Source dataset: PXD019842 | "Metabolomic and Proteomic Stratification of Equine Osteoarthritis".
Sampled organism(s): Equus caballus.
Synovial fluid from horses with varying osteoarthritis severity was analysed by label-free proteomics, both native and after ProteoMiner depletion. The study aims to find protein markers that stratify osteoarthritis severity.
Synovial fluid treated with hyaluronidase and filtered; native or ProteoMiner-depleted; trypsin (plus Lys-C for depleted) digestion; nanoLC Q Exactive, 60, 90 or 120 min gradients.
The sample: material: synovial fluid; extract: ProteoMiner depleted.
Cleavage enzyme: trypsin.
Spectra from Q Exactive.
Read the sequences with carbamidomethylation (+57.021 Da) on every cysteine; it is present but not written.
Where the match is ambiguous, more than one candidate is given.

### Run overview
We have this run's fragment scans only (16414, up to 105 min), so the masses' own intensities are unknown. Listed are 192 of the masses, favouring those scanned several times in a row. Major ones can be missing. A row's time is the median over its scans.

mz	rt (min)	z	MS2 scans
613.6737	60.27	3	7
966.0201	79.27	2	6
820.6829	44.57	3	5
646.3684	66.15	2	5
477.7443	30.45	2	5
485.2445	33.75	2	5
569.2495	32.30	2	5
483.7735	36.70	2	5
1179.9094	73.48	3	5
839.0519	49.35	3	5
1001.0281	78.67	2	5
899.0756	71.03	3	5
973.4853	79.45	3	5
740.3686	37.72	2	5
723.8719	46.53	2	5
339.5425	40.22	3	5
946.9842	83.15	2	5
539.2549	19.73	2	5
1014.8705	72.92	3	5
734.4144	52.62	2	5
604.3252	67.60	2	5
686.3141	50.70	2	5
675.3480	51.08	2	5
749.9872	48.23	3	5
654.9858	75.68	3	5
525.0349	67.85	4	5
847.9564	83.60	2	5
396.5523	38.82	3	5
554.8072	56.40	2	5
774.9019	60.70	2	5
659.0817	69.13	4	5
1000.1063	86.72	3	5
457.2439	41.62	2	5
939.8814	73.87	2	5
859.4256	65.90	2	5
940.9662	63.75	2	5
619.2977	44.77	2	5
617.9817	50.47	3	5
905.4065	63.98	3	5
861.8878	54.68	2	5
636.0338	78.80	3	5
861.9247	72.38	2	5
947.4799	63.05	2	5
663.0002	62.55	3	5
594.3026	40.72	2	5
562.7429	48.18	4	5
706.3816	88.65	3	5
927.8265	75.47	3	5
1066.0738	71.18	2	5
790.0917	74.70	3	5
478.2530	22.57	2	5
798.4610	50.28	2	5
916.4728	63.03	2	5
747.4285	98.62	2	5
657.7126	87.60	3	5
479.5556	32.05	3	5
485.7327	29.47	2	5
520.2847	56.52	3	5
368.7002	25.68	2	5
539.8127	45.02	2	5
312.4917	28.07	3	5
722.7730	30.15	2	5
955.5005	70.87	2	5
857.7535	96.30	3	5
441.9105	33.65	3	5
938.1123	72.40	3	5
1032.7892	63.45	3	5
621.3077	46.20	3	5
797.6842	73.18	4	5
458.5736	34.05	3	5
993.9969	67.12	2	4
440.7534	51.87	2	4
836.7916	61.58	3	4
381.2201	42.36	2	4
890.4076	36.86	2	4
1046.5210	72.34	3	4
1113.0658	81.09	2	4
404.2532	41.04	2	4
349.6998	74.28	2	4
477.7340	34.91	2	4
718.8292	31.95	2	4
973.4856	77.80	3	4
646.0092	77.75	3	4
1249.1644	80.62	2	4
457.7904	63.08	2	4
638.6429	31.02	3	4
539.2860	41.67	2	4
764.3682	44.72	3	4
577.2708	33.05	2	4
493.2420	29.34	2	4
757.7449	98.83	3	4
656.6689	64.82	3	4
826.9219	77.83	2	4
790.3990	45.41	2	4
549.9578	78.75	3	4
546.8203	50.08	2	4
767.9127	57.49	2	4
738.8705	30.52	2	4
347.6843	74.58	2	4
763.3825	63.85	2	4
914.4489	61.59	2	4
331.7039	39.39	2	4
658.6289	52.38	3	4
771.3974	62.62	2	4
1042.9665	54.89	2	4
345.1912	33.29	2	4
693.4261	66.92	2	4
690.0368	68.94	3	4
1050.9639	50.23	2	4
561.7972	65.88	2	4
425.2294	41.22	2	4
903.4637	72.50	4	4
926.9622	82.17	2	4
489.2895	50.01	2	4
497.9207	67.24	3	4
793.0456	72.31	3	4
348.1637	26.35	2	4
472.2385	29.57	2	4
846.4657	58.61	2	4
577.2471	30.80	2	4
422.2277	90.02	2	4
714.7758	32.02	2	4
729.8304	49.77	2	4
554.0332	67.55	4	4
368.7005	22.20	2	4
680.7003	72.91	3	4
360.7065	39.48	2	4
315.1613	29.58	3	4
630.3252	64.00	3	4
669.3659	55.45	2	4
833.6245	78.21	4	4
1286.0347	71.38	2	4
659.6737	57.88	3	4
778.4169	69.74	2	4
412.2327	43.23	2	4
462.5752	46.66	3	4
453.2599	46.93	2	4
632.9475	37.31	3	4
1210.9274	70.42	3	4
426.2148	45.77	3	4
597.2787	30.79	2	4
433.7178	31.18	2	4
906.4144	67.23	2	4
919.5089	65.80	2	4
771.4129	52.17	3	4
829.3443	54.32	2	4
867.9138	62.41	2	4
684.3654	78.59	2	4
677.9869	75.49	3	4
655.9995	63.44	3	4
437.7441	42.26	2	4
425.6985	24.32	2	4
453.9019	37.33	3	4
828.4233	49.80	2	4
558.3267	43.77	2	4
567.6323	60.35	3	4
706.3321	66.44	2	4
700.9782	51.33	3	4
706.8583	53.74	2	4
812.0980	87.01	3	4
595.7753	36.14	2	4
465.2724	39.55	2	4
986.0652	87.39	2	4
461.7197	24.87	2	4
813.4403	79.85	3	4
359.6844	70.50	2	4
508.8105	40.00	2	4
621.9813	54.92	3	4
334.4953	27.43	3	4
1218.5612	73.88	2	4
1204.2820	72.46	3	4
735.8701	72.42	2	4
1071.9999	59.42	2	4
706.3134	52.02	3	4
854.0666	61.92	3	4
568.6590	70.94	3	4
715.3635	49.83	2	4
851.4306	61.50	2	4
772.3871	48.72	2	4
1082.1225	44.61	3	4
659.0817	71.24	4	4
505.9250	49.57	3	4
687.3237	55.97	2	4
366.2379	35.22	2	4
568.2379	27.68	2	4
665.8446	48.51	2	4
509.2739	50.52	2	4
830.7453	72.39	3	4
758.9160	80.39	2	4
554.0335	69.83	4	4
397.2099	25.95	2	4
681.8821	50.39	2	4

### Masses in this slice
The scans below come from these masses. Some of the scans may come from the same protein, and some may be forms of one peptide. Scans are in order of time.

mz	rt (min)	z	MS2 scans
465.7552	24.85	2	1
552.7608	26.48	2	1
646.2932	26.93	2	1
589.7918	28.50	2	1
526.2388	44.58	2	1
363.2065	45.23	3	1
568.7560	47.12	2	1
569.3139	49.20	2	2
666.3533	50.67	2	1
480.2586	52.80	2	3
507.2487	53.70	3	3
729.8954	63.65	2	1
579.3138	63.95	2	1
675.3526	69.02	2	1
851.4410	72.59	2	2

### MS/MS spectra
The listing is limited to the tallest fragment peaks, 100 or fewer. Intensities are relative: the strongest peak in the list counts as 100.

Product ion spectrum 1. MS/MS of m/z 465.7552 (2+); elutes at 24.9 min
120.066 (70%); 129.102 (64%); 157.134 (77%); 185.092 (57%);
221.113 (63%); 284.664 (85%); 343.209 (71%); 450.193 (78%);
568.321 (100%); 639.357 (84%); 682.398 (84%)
Labelled peaks: y1 (120.07), y2 (221.11), b3 (343.21), b5 (568.32), b5^2 (284.66), b6 (639.36)
Proposed sequence: RSVPQAATT [secure, 99%]
Source protein: Carboxypeptidase N catalytic chain (CPN1, F6WZA8)

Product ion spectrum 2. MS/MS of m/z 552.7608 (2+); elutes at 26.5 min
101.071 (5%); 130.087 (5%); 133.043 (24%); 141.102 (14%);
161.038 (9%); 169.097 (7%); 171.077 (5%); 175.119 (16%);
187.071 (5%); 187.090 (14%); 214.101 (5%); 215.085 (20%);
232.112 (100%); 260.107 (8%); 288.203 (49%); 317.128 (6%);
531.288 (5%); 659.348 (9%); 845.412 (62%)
Labelled peaks: y1 (175.12), y2 (288.20), y4 (531.29), y5 (659.35), y7 (845.41), b2 (260.11), b3 (317.13), a1 (133.04), a2 (232.11), GE internal (187.07), imm(Q) (101.07)
Proposed sequence: CVGEQQDIR [secure, 99%]
Source protein: Complement factor properdin (CFP, F6SP74)

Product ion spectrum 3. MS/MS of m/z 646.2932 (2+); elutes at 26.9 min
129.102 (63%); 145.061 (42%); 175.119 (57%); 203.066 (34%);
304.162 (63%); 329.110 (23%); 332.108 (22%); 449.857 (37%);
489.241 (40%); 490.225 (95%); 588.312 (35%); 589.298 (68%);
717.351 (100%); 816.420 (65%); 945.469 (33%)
Labelled peaks: y1 (175.12), y2 (304.16), y4 (489.24), y5 (588.31), y6 (717.35), y7 (816.42), y8 (945.47), b2 (145.06), b4-18 (329.11), SD internal (203.07), SDE internal (332.11)
Proposed sequence: SGSDEVQ(deam)VGQER [uncertain, 50%]; SGSDEVQVGQ(deam)ER [uncertain, 45%]
Positional isomers that this scan does not fully resolve.
Source protein: Complement C3 (C3, A0A9L0RG95)

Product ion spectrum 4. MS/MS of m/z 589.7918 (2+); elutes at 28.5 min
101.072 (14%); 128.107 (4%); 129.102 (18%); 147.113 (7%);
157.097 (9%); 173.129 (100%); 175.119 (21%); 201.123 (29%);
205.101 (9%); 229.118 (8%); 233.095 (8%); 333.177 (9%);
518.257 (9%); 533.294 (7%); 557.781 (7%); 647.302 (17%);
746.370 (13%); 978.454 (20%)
Labelled peaks: y1 (147.11), y3 (333.18), y5 (518.26), y6 (647.30), y7 (746.37), y9 (978.45), b2 (201.12), y1-18 (129.10), a2 (173.13), TM-28 internal (205.10), VE internal (229.12), TM internal (233.10), imm(Q) (101.07)
Proposed sequence: TVTMVEGQGEK [secure, 99%]
Source protein: Complement factor properdin (CFP, F6SP74)

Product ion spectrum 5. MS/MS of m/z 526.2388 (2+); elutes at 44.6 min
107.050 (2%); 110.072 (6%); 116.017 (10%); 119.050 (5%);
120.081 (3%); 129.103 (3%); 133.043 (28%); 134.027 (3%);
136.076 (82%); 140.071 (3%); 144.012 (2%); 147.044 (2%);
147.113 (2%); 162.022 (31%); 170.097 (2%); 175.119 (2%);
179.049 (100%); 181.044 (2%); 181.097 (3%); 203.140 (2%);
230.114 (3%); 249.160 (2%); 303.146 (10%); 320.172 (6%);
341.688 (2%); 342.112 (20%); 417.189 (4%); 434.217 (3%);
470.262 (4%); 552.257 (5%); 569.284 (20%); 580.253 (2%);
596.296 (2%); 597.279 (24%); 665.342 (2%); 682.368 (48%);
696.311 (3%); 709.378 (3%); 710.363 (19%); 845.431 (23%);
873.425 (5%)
Labelled peaks: y1 (179.05), y2 (342.11), b2 (320.17), b4 (434.22), b5 (597.28), b6 (710.36), b7 (873.43), b2-17 (303.15), b4-17 (417.19), b5-17 (580.25), a5 (569.28), a6 (682.37), a7 (845.43), imm(C(cam)) (133.04), imm(Y) (136.08)
Proposed sequence: YRGGYIYC [secure, 99%]
Source protein: Complement factor H (CFH, F7E3H8)

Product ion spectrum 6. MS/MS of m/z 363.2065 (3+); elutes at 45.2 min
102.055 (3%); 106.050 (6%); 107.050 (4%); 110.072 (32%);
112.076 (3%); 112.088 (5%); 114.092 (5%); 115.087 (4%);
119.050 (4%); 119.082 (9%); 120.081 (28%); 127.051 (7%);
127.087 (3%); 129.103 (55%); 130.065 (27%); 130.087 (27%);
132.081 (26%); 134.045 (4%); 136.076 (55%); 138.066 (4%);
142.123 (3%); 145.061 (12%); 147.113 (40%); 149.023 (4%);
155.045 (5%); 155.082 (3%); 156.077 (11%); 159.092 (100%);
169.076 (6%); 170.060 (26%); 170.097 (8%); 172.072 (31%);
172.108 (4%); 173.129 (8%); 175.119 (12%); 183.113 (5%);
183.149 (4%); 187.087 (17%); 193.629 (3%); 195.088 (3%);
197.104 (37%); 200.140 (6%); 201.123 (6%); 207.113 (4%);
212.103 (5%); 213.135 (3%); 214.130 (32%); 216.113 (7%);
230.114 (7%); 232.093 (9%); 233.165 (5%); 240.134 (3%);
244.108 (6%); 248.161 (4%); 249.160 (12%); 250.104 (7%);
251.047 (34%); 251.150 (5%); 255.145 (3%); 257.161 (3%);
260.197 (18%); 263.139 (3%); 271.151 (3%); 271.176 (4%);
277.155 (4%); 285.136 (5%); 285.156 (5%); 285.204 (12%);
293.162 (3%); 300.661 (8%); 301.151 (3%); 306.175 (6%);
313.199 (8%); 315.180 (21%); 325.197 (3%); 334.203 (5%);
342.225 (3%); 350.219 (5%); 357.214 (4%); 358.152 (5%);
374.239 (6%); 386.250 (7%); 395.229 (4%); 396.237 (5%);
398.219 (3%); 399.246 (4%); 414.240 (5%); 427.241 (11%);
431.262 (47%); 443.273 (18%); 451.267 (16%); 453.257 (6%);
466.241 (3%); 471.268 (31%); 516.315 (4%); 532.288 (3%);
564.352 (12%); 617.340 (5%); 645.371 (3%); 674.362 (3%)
Labelled peaks: y1 (147.11), y2 (260.20), y3 (374.24), y4 (431.26), y5 (617.34), y6 (674.36), b2 (214.13), b3 (313.20), b5 (471.27), y1-18 (129.10), y1-17 (130.09), y3-17 (357.21), y5-17^2 (300.66), b2-17 (197.10), b4-18 (396.24), b5-18 (453.26), a3 (285.20), a5 (443.27), GNL internal (285.16), WGN internal (358.15), imm(R-17) (112.09), imm(W) (159.09)
Proposed sequence: GRVTGWGNLK [secure, 99%]
Source protein: Prothrombin (F2, F7BFJ1)

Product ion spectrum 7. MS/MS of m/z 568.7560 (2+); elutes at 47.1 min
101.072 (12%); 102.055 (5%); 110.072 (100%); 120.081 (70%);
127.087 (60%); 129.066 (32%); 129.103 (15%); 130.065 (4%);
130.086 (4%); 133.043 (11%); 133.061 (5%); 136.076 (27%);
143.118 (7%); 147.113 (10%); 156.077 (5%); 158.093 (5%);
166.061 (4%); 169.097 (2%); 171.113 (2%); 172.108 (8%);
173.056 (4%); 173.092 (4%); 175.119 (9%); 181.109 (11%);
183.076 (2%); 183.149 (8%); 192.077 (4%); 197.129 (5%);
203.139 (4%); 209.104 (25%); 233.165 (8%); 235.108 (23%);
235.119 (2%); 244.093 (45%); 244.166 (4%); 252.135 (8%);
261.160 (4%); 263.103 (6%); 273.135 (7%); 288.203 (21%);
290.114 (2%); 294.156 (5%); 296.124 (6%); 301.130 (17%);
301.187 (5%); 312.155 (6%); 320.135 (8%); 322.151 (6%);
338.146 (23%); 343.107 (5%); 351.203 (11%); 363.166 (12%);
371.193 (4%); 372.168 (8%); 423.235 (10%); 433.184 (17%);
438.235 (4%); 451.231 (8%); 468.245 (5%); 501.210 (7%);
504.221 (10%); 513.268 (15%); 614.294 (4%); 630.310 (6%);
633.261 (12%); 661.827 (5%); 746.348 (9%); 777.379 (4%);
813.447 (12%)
Labelled peaks: y1 (133.06), y2 (296.12), y3 (433.18), y4 (504.22), y5 (633.26), y6 (746.35), b2 (129.07), b3 (244.09), a2 (101.07), GD internal (173.06), AH-28 internal (181.11), AH internal (209.10), FL-28 internal (233.17), DF-28 internal (235.11), FL internal (261.16), DF internal (263.10), HY-28 internal (273.14), HY internal (301.13), EAH-18 internal (320.14), EAH internal (338.15), AHY internal (372.17), LEAH internal (451.23), EAHY internal (501.21), imm(E) (102.06), imm(H) (110.07), imm(F) (120.08), imm(Y) (136.08)
Proposed sequence: AGDFLEAHYN [secure, 99%]
Source protein: Complement C3 (C3, A0A9L0RG95)

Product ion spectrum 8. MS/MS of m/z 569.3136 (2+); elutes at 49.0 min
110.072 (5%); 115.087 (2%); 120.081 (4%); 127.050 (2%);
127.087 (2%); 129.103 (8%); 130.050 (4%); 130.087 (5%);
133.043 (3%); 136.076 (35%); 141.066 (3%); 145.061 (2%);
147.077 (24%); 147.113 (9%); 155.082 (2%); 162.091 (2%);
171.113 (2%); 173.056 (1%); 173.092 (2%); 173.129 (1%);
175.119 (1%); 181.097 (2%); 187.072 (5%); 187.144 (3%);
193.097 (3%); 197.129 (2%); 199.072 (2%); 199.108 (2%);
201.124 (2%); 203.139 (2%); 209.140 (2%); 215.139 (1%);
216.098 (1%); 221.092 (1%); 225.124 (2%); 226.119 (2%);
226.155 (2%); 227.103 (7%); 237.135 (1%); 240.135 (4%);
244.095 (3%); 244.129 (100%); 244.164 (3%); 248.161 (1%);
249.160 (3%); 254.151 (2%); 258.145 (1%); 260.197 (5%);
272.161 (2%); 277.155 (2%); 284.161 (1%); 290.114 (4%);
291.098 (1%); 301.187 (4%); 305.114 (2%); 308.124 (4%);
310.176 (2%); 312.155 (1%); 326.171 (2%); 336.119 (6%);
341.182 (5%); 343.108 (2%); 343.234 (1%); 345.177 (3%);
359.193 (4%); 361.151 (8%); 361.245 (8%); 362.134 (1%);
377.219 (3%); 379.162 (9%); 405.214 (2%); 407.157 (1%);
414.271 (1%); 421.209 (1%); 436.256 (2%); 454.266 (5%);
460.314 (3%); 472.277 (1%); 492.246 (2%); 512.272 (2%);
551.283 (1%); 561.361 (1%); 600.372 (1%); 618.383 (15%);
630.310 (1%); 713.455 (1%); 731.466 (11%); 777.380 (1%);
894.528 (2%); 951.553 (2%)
Labelled peaks: y1 (147.11), y2 (248.16), y3 (361.25), b2 (244.13), b6 (630.31), b7 (777.38), y1-18 (129.10), y1-17 (130.09), y3-18 (343.23), b2-18 (226.12), b2-17 (227.10), b3-17 (326.17), imm(F) (120.08)
Proposed sequence: KDVDTAFLTK [secure, 99%]
Source protein: Keratin 82 (KRT82, F7CJ64) (or a close relative)

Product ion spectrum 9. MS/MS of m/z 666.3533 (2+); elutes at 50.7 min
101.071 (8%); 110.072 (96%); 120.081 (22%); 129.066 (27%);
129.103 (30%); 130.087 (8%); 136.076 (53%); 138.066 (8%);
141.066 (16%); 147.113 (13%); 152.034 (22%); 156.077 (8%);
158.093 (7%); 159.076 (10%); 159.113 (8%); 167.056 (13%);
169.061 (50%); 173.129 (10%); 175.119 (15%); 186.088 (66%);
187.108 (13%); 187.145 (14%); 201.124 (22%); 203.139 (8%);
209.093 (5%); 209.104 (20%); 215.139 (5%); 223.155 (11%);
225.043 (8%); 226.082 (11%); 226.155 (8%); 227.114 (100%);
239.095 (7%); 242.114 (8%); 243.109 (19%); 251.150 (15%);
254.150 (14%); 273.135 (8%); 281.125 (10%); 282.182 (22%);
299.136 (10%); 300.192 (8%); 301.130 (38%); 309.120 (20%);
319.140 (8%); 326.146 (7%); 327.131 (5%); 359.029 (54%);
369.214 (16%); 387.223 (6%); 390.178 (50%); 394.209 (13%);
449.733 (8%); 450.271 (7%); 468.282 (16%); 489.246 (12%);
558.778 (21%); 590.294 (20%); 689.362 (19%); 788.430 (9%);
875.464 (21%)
Labelled peaks: y2 (227.11), y3 (390.18), y4 (489.25), y5 (590.29), y6 (689.36), y7 (788.43), y8 (875.46), b2 (186.09), b3 (243.11), y2-18 (209.10), b2-17 (169.06), b3-17 (226.08), b4-18 (326.15), b4-17 (327.13), a2 (158.09), GT-18 internal (141.07), GT internal (159.08), SV-28 internal (159.11), LS-28 internal (173.13), SV internal (187.11), TL-28 internal (187.15), LS internal (201.12), TL internal (215.14), YH-28 internal (273.14), LSV-18 internal (282.18), LSV internal (300.19), YH internal (301.13), SVVT internal (387.22), imm(Q) (101.07), imm(H) (110.07), imm(Y) (136.08)
Proposed sequence: GQGTLSVVTVYHA [secure, 99%]
Source protein: Complement C3 (C3, A0A9L0RG95)

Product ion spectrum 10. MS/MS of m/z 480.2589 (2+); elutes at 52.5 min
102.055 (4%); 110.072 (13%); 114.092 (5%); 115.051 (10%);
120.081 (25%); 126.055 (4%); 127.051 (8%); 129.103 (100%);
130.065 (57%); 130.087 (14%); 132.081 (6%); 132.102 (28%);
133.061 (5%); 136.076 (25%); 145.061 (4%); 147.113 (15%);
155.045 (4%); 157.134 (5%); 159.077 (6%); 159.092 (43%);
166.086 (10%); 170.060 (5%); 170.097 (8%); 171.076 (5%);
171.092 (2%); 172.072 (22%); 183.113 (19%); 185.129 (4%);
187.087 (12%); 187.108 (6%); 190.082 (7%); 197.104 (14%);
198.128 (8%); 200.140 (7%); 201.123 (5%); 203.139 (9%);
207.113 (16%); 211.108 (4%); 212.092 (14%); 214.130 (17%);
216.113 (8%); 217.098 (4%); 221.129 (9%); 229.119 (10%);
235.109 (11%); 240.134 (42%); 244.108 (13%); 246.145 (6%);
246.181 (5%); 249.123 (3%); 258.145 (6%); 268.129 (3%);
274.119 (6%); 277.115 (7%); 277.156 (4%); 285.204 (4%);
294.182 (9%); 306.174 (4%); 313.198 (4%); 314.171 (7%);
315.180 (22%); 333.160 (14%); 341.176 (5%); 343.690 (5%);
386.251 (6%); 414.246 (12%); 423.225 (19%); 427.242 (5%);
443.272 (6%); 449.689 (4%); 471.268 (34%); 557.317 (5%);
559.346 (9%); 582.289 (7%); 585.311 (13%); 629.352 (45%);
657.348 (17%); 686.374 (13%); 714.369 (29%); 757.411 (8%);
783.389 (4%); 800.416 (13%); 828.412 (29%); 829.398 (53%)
Against scan 6, this peptide measures about 128.09 Da lighter. The peaks in common include that scan's b2, b3 and b5. Shifted by that mass: that scan's y2 to 132.10 (y1 here), y3 to 246.15 (y2 here).
Labelled peaks: y1 (132.10), y2 (246.15), b2 (214.13), b3 (313.20), b4 (414.25), b5 (471.27), b6 (657.35), b7 (714.37), b8 (828.41), y1-18 (114.09), y2-17 (229.12), b2-17 (197.10), a3 (285.20), a4 (386.25), a5 (443.27), a6 (629.35), a7 (686.37), a8 (800.42), VTG-18 internal (240.13), VTG internal (258.15), imm(W) (159.09)
Proposed sequence: GRVTGWGNL [secure, 99%]
Source protein: Prothrombin (F2, F7BFJ1)

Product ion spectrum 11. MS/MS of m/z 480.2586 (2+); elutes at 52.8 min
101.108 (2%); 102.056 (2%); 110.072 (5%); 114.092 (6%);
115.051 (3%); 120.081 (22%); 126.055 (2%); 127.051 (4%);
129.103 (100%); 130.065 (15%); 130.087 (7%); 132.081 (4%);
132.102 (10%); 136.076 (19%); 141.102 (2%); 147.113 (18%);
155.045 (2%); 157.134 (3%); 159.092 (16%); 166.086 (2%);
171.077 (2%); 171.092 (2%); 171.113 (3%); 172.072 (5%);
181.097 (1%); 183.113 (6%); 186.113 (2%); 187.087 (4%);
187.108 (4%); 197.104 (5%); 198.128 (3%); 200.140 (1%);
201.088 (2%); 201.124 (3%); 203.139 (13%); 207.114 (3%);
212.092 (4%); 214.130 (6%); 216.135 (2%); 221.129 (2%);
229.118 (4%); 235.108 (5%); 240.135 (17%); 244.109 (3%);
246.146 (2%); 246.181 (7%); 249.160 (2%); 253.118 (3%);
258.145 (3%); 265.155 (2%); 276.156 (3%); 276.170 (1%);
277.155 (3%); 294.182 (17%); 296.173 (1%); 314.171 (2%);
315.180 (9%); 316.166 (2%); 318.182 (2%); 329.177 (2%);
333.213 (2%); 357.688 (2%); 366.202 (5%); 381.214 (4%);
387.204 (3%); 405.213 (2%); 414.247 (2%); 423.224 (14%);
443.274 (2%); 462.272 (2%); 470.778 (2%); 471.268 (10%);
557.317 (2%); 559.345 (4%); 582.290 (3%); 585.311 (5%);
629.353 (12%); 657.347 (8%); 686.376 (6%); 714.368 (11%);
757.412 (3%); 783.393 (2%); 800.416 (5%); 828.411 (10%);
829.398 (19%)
Same precursor as scan 10 and at about the same time. The peaks in common include scan 10's b2, b4, b5, b6, b7, b8, y1 and y2.
Labelled peaks: y1 (132.10), y2 (246.15), b2 (214.13), b4 (414.25), b5 (471.27), b6 (657.35), b6^2 (329.18), b7 (714.37), b7^2 (357.69), b8 (828.41), y1-18 (114.09), y2-17 (229.12), b2-17 (197.10), b3-17 (296.17), a5 (443.27), a6 (629.35), a7 (686.38), a8 (800.42), imm(W) (159.09)
Proposed sequence: GRVTGWGNL [secure, 99%]
Source protein: Prothrombin (F2, F7BFJ1)

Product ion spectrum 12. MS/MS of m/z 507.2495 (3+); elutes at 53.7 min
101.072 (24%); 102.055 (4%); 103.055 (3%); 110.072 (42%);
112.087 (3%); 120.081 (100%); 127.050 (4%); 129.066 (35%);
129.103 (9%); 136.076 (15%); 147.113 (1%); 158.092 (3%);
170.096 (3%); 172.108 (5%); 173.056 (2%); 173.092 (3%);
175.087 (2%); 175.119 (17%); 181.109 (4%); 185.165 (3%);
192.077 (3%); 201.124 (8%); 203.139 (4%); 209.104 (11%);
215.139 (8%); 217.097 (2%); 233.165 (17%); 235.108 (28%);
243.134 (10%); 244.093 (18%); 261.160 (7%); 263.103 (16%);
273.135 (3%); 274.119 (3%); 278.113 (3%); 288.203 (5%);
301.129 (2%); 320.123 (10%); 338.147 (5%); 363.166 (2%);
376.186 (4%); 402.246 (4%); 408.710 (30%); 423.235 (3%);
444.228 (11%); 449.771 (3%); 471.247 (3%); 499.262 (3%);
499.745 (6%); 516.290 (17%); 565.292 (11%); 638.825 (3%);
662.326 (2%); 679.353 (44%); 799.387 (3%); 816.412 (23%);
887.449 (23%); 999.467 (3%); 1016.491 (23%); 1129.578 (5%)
Against scan 7, this peptide measures about 383.23 Da heavier. Recurring here: that scan's b2 and b3. Moved by the same mass: scan 7's y1 to 516.29 (y4 here), y2 to 679.35 (y5 here), y3 to 816.41 (y6 here), y4 to 887.45 (y7 here), y5 to 1016.49 (y8 here).
Labelled peaks: y1 (175.12), y2 (288.20), y3 (402.25), y4 (516.29), y5 (679.35), y6 (816.41), y6^2 (408.71), y7 (887.45), y7^2 (444.23), y8 (1016.49), y9 (1129.58), y9^2 (565.29), y10^2 (638.83), b2 (129.07), b3 (244.09), y1-17 (158.09), y4-17 (499.26), y5-17 (662.33), y6-17 (799.39), y8-17 (999.47), y8-18^2 (499.75), a2 (101.07), GD internal (173.06), AH-28 internal (181.11), AH internal (209.10), LE-28 internal (215.14), FL-28 internal (233.17), DF-28 internal (235.11), LE internal (243.13), FL internal (261.16), DF internal (263.10), HY-28 internal (273.14), YN internal (278.11), HY internal (301.13), GDF internal (320.12), EAH internal (338.15), DFL internal (376.19), imm(E) (102.06), imm(H) (110.07), imm(R-17) (112.09), imm(F) (120.08), imm(Y) (136.08)
Proposed sequence: AGDFLEAHYNNLR [secure, 99%]
Source protein: Complement C3 (C3, A0A9L0RG95)

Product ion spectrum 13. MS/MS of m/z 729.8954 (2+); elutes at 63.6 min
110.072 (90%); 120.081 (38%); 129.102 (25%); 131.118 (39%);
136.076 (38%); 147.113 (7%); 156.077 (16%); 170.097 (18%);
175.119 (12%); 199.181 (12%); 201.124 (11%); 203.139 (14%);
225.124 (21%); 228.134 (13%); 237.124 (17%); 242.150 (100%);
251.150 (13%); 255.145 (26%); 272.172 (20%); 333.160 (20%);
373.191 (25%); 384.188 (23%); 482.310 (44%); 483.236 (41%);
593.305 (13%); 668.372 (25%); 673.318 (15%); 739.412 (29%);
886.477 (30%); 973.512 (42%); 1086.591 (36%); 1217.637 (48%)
Labelled peaks: y1 (175.12), y2 (272.17), y4 (482.31), y6 (668.37), y7 (739.41), y8 (886.48), y9 (973.51), y10 (1086.59), y11 (1217.64), b2 (242.15), b3 (373.19), y2-17 (255.15), b2-17 (225.12), LS internal (201.12), imm(F) (120.08)
Proposed sequence: IQMLSFAGEPLPR [secure, 99%]
Source protein: Amine oxidase (F6T7X3)

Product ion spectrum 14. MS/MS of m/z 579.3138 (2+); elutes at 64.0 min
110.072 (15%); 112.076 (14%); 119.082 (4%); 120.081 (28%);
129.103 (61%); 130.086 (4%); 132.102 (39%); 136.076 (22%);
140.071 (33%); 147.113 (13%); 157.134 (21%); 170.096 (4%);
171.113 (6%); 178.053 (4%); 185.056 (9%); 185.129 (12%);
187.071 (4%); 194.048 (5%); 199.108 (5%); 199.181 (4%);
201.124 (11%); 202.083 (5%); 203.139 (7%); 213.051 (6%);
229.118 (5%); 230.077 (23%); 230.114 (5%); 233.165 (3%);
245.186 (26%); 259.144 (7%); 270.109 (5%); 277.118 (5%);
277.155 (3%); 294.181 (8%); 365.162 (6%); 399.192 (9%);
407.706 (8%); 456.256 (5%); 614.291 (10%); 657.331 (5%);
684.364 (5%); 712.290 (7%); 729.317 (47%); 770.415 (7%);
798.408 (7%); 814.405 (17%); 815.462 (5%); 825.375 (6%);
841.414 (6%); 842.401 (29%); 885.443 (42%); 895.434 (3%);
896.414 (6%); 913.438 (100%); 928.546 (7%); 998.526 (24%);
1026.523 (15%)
Labelled peaks: y1 (132.10), y2 (245.19), y7 (815.46), y8 (928.55), b2 (230.08), b5 (614.29), b6 (729.32), b6^2 (365.16), b7 (842.40), b8 (913.44), b9 (1026.52), b2-17 (213.05), b6-17 (712.29), b7-17 (825.38), b8-18 (895.43), b8-17 (896.41), a2 (202.08), a7 (814.41), a8 (885.44), a9 (998.53), IA-28 internal (157.13), IA internal (185.13), LD-28 internal (201.12), LD internal (229.12), RDIA internal (456.26)
Proposed sequence: DNLDRDIALL [secure, 99%]
Source protein: Prothrombin (F2, F7BFJ1)

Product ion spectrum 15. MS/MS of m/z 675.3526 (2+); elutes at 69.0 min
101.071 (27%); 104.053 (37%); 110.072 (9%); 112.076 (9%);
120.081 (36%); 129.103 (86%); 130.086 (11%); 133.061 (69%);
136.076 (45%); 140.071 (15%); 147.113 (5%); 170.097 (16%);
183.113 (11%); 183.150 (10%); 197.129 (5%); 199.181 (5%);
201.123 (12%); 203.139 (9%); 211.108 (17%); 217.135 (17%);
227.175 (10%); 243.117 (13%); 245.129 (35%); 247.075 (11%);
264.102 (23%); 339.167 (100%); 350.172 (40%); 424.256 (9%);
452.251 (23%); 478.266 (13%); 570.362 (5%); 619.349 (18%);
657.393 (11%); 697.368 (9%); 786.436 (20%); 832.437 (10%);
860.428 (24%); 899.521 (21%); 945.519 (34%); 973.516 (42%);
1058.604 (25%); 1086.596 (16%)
Labelled peaks: y1 (133.06), y2 (264.10), b5 (697.37), b6 (860.43), b7 (973.52), b8 (1086.60), y2-17 (247.08), a6 (832.44), a7 (945.52), a8 (1058.60), imm(M) (104.05), imm(Y) (136.08)
Proposed sequence: IRYYTYLIMN [secure, 99%]
Source protein: Complement C3 (C3, A0A9L0RG95)

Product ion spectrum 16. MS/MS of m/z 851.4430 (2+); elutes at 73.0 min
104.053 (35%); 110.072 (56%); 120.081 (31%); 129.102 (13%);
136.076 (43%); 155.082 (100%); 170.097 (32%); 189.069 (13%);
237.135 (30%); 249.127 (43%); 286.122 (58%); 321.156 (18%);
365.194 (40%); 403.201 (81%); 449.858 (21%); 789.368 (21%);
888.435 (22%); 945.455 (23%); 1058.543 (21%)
Labelled peaks: y2 (249.13), y4 (403.20), b2 (237.14), b3 (365.19), b6 (789.37), b7 (888.44), b8 (945.46), b9 (1058.54), PG internal (155.08), GM internal (189.07), PGM internal (286.12), imm(M) (104.05), imm(H) (110.07), imm(F) (120.08), imm(Y) (136.08)
Proposed sequence: VHQYFNVGLIQPGMV [secure, 99%]
Source protein: Complement C3 (C3, A0A9L0RG95)

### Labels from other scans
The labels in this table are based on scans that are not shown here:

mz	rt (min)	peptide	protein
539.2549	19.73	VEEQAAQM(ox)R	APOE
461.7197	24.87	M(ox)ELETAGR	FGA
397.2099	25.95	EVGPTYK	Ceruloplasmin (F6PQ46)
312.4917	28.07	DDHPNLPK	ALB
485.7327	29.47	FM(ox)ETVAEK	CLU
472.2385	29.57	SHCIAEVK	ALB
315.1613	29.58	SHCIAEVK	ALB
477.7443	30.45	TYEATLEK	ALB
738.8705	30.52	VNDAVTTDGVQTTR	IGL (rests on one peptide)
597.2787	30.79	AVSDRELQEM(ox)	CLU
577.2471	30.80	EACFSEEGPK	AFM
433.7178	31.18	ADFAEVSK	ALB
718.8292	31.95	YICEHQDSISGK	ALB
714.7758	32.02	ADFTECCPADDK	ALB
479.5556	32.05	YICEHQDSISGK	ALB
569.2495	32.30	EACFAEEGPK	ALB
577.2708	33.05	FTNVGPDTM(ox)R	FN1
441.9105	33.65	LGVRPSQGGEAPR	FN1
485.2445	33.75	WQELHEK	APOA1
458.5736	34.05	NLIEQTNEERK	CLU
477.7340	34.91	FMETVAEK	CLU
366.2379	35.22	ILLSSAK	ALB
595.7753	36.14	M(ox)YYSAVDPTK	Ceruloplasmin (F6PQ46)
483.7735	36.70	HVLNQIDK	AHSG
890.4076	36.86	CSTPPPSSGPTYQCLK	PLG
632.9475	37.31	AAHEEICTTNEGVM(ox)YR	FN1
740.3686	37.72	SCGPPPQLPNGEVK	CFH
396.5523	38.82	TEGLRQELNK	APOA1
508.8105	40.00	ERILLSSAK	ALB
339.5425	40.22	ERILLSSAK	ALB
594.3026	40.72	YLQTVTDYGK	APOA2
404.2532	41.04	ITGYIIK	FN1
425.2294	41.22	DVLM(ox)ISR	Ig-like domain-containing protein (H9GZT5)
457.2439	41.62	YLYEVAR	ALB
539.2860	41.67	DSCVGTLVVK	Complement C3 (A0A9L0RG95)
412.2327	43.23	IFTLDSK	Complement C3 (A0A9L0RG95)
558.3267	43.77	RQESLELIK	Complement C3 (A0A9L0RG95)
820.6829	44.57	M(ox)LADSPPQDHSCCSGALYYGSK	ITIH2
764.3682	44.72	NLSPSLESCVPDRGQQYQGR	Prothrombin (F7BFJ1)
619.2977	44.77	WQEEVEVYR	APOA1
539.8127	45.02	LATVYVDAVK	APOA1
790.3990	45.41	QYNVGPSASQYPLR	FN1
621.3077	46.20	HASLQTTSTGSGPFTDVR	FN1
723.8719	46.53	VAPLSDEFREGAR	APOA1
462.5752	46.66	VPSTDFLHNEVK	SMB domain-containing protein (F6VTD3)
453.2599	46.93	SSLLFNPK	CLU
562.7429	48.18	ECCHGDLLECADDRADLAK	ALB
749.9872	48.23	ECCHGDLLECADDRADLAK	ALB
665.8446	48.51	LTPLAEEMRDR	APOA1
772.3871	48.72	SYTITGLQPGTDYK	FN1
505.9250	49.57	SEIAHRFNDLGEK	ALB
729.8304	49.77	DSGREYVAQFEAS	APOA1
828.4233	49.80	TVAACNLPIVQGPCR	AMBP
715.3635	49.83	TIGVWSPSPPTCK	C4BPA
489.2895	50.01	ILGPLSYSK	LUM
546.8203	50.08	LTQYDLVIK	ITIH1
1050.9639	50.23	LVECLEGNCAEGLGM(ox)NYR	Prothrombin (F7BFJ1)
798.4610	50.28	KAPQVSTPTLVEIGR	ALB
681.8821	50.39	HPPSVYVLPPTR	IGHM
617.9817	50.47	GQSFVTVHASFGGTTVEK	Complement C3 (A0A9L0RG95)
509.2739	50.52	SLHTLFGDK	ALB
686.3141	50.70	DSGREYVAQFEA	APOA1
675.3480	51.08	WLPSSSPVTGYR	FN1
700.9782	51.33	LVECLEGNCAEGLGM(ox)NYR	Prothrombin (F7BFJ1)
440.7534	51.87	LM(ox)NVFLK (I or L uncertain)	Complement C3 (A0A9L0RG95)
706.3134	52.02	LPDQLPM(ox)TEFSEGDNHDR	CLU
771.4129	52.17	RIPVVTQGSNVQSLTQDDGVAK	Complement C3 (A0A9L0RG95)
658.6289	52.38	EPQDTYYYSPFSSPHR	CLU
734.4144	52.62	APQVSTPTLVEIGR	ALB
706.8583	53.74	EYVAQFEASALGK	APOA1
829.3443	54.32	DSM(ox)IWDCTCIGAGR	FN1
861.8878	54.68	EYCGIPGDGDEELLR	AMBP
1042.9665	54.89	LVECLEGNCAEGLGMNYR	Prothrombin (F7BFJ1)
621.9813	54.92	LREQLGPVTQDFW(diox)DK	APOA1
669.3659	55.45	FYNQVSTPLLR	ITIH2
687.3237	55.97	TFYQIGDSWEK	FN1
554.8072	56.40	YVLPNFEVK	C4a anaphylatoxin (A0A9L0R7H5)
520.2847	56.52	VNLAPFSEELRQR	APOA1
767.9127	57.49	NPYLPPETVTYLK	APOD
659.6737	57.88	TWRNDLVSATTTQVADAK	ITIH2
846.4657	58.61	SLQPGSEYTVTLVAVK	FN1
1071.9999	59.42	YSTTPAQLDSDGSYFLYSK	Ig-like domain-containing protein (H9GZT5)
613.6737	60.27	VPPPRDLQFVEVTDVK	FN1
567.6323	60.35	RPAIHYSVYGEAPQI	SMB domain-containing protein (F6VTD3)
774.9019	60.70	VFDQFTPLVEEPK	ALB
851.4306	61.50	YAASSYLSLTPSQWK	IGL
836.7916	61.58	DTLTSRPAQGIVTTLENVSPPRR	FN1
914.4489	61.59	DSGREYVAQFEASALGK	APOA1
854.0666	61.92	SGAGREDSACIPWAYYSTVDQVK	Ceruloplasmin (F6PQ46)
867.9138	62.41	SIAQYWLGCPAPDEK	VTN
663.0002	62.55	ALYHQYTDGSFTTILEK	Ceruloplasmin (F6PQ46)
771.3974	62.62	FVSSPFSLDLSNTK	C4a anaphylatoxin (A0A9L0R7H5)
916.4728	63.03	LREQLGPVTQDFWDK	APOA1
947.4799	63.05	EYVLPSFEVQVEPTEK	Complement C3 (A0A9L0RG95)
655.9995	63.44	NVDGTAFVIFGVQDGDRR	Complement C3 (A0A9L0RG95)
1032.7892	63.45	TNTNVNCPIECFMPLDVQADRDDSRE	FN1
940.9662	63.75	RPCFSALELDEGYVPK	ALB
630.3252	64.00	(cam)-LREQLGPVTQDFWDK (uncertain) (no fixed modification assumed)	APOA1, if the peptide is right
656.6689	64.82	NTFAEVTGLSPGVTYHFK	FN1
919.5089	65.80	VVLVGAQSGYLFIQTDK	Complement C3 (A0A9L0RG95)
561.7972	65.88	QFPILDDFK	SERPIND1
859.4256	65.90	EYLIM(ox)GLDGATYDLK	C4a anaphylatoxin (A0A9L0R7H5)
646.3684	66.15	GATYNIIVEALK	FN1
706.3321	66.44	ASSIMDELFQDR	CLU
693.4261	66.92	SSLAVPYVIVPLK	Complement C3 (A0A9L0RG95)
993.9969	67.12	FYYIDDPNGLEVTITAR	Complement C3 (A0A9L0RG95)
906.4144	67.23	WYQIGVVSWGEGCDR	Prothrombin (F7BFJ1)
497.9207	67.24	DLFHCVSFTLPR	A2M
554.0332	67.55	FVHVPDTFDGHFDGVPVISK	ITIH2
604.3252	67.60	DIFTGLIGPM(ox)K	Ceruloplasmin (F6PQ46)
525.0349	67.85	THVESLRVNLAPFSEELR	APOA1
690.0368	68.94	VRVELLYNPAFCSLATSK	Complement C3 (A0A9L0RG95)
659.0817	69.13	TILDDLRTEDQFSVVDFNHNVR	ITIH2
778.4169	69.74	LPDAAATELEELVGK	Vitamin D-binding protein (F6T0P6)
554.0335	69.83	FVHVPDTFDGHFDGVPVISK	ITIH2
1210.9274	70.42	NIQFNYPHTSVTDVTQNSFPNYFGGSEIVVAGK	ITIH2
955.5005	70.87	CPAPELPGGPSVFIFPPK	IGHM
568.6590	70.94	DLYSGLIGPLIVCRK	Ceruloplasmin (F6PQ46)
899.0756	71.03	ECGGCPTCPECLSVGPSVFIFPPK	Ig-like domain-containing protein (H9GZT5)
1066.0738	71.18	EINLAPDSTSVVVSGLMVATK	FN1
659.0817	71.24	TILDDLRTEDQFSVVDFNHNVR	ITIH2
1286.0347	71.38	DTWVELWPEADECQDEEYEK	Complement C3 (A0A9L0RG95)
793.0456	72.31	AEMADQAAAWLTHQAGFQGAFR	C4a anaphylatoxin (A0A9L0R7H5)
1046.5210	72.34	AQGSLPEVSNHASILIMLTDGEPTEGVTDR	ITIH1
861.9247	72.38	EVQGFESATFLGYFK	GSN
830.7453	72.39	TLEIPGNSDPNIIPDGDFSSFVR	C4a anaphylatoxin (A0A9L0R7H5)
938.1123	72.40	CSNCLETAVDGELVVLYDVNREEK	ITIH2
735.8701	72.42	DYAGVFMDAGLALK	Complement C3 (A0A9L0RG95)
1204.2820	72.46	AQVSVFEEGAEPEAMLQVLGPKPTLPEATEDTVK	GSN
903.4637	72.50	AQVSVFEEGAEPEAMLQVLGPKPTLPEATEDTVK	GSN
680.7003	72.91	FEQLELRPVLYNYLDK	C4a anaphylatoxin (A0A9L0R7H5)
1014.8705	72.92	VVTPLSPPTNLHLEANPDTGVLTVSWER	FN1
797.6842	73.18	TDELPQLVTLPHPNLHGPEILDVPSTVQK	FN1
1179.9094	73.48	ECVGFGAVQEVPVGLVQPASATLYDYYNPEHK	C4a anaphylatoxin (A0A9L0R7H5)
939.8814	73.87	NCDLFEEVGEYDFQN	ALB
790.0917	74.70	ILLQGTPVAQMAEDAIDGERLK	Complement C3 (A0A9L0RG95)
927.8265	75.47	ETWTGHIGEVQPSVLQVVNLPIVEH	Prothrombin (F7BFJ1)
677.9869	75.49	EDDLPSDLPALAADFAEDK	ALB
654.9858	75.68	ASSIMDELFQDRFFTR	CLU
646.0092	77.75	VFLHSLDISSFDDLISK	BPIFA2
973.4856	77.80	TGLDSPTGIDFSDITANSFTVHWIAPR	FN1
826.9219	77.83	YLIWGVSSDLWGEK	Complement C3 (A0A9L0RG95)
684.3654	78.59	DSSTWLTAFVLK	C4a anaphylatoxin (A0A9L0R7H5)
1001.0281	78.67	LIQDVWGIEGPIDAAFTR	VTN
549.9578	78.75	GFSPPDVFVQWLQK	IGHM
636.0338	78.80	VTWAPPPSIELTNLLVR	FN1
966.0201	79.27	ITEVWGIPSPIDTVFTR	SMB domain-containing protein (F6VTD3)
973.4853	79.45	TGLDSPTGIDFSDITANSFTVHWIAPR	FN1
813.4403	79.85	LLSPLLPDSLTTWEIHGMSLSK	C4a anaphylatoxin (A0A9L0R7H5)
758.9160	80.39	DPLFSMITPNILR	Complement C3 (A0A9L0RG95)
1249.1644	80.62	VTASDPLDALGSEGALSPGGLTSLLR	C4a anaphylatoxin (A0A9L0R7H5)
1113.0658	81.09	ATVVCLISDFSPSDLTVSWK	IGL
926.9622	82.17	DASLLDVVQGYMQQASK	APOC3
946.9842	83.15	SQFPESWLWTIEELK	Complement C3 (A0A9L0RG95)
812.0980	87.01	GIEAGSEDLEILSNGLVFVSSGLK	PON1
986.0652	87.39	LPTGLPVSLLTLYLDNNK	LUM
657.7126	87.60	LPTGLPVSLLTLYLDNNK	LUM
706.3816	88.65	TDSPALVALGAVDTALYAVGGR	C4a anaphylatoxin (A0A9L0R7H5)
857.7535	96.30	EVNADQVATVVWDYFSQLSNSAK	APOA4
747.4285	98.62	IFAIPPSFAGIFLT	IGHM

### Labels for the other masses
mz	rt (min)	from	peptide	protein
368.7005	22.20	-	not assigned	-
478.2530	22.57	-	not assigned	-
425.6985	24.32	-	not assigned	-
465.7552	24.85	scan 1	RSVPQAATT	CPN1
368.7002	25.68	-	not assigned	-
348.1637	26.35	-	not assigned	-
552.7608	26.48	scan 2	CVGEQQDIR	CFP
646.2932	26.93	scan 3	SGSDEVQ(deam)VGQER (site uncertain)	Complement C3 (A0A9L0RG95)
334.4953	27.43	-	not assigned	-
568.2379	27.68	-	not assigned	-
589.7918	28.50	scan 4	TVTMVEGQGEK	CFP
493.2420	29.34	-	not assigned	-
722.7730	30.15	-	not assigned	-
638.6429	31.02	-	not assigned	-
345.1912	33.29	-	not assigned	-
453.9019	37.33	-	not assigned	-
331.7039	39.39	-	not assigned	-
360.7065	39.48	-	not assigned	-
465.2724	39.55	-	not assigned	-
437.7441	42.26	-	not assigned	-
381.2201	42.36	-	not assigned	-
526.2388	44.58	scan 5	YRGGYIYC	CFH
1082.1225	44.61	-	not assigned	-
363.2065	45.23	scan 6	GRVTGWGNLK	Prothrombin (F7BFJ1)
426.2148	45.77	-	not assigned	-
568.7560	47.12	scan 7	AGDFLEAHYN	Complement C3 (A0A9L0RG95)
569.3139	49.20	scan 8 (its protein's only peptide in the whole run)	KDVDTAFLTK	KRT82 (or a close relative) (rests on one peptide)
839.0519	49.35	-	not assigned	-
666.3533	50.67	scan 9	GQGTLSVVTVYHA	Complement C3 (A0A9L0RG95)
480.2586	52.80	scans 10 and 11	GRVTGWGNL	Prothrombin (F7BFJ1)
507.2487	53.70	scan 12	AGDFLEAHYNNLR	Complement C3 (A0A9L0RG95)
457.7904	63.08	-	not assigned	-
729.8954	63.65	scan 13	IQMLSFAGEPLPR	Amine oxidase (F6T7X3)
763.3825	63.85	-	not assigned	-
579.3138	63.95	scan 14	DNLDRDIALL	Prothrombin (F7BFJ1)
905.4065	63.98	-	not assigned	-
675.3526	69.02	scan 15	IRYYTYLIMN	Complement C3 (A0A9L0RG95)
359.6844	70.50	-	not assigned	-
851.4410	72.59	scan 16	VHQYFNVGLIQPGMV	Complement C3 (A0A9L0RG95)
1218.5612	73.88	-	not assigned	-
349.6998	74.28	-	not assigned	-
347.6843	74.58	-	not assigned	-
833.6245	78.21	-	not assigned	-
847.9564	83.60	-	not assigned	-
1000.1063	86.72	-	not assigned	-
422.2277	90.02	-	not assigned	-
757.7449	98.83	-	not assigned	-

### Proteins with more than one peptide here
- Scans 2 and 4: 2 peptides of Complement factor properdin (CFP, F6SP74). These scans cover residues 359-367 and 416-426 of its 468 residues.
- Scans 3, 7, 9, 12, 15 and 16: 6 peptides of Complement C3 (C3, A0A9L0RG95). These scans cover residues 559-568, 1245-1257, 1411-1423, 1536-1550 and 1644-1655 of its 1736 residues.
- Scans 6, 10, 11 and 14: 3 peptides of Prothrombin (F2, F7BFJ1). These scans cover residues 457-466 and 499-508 of its 622 residues.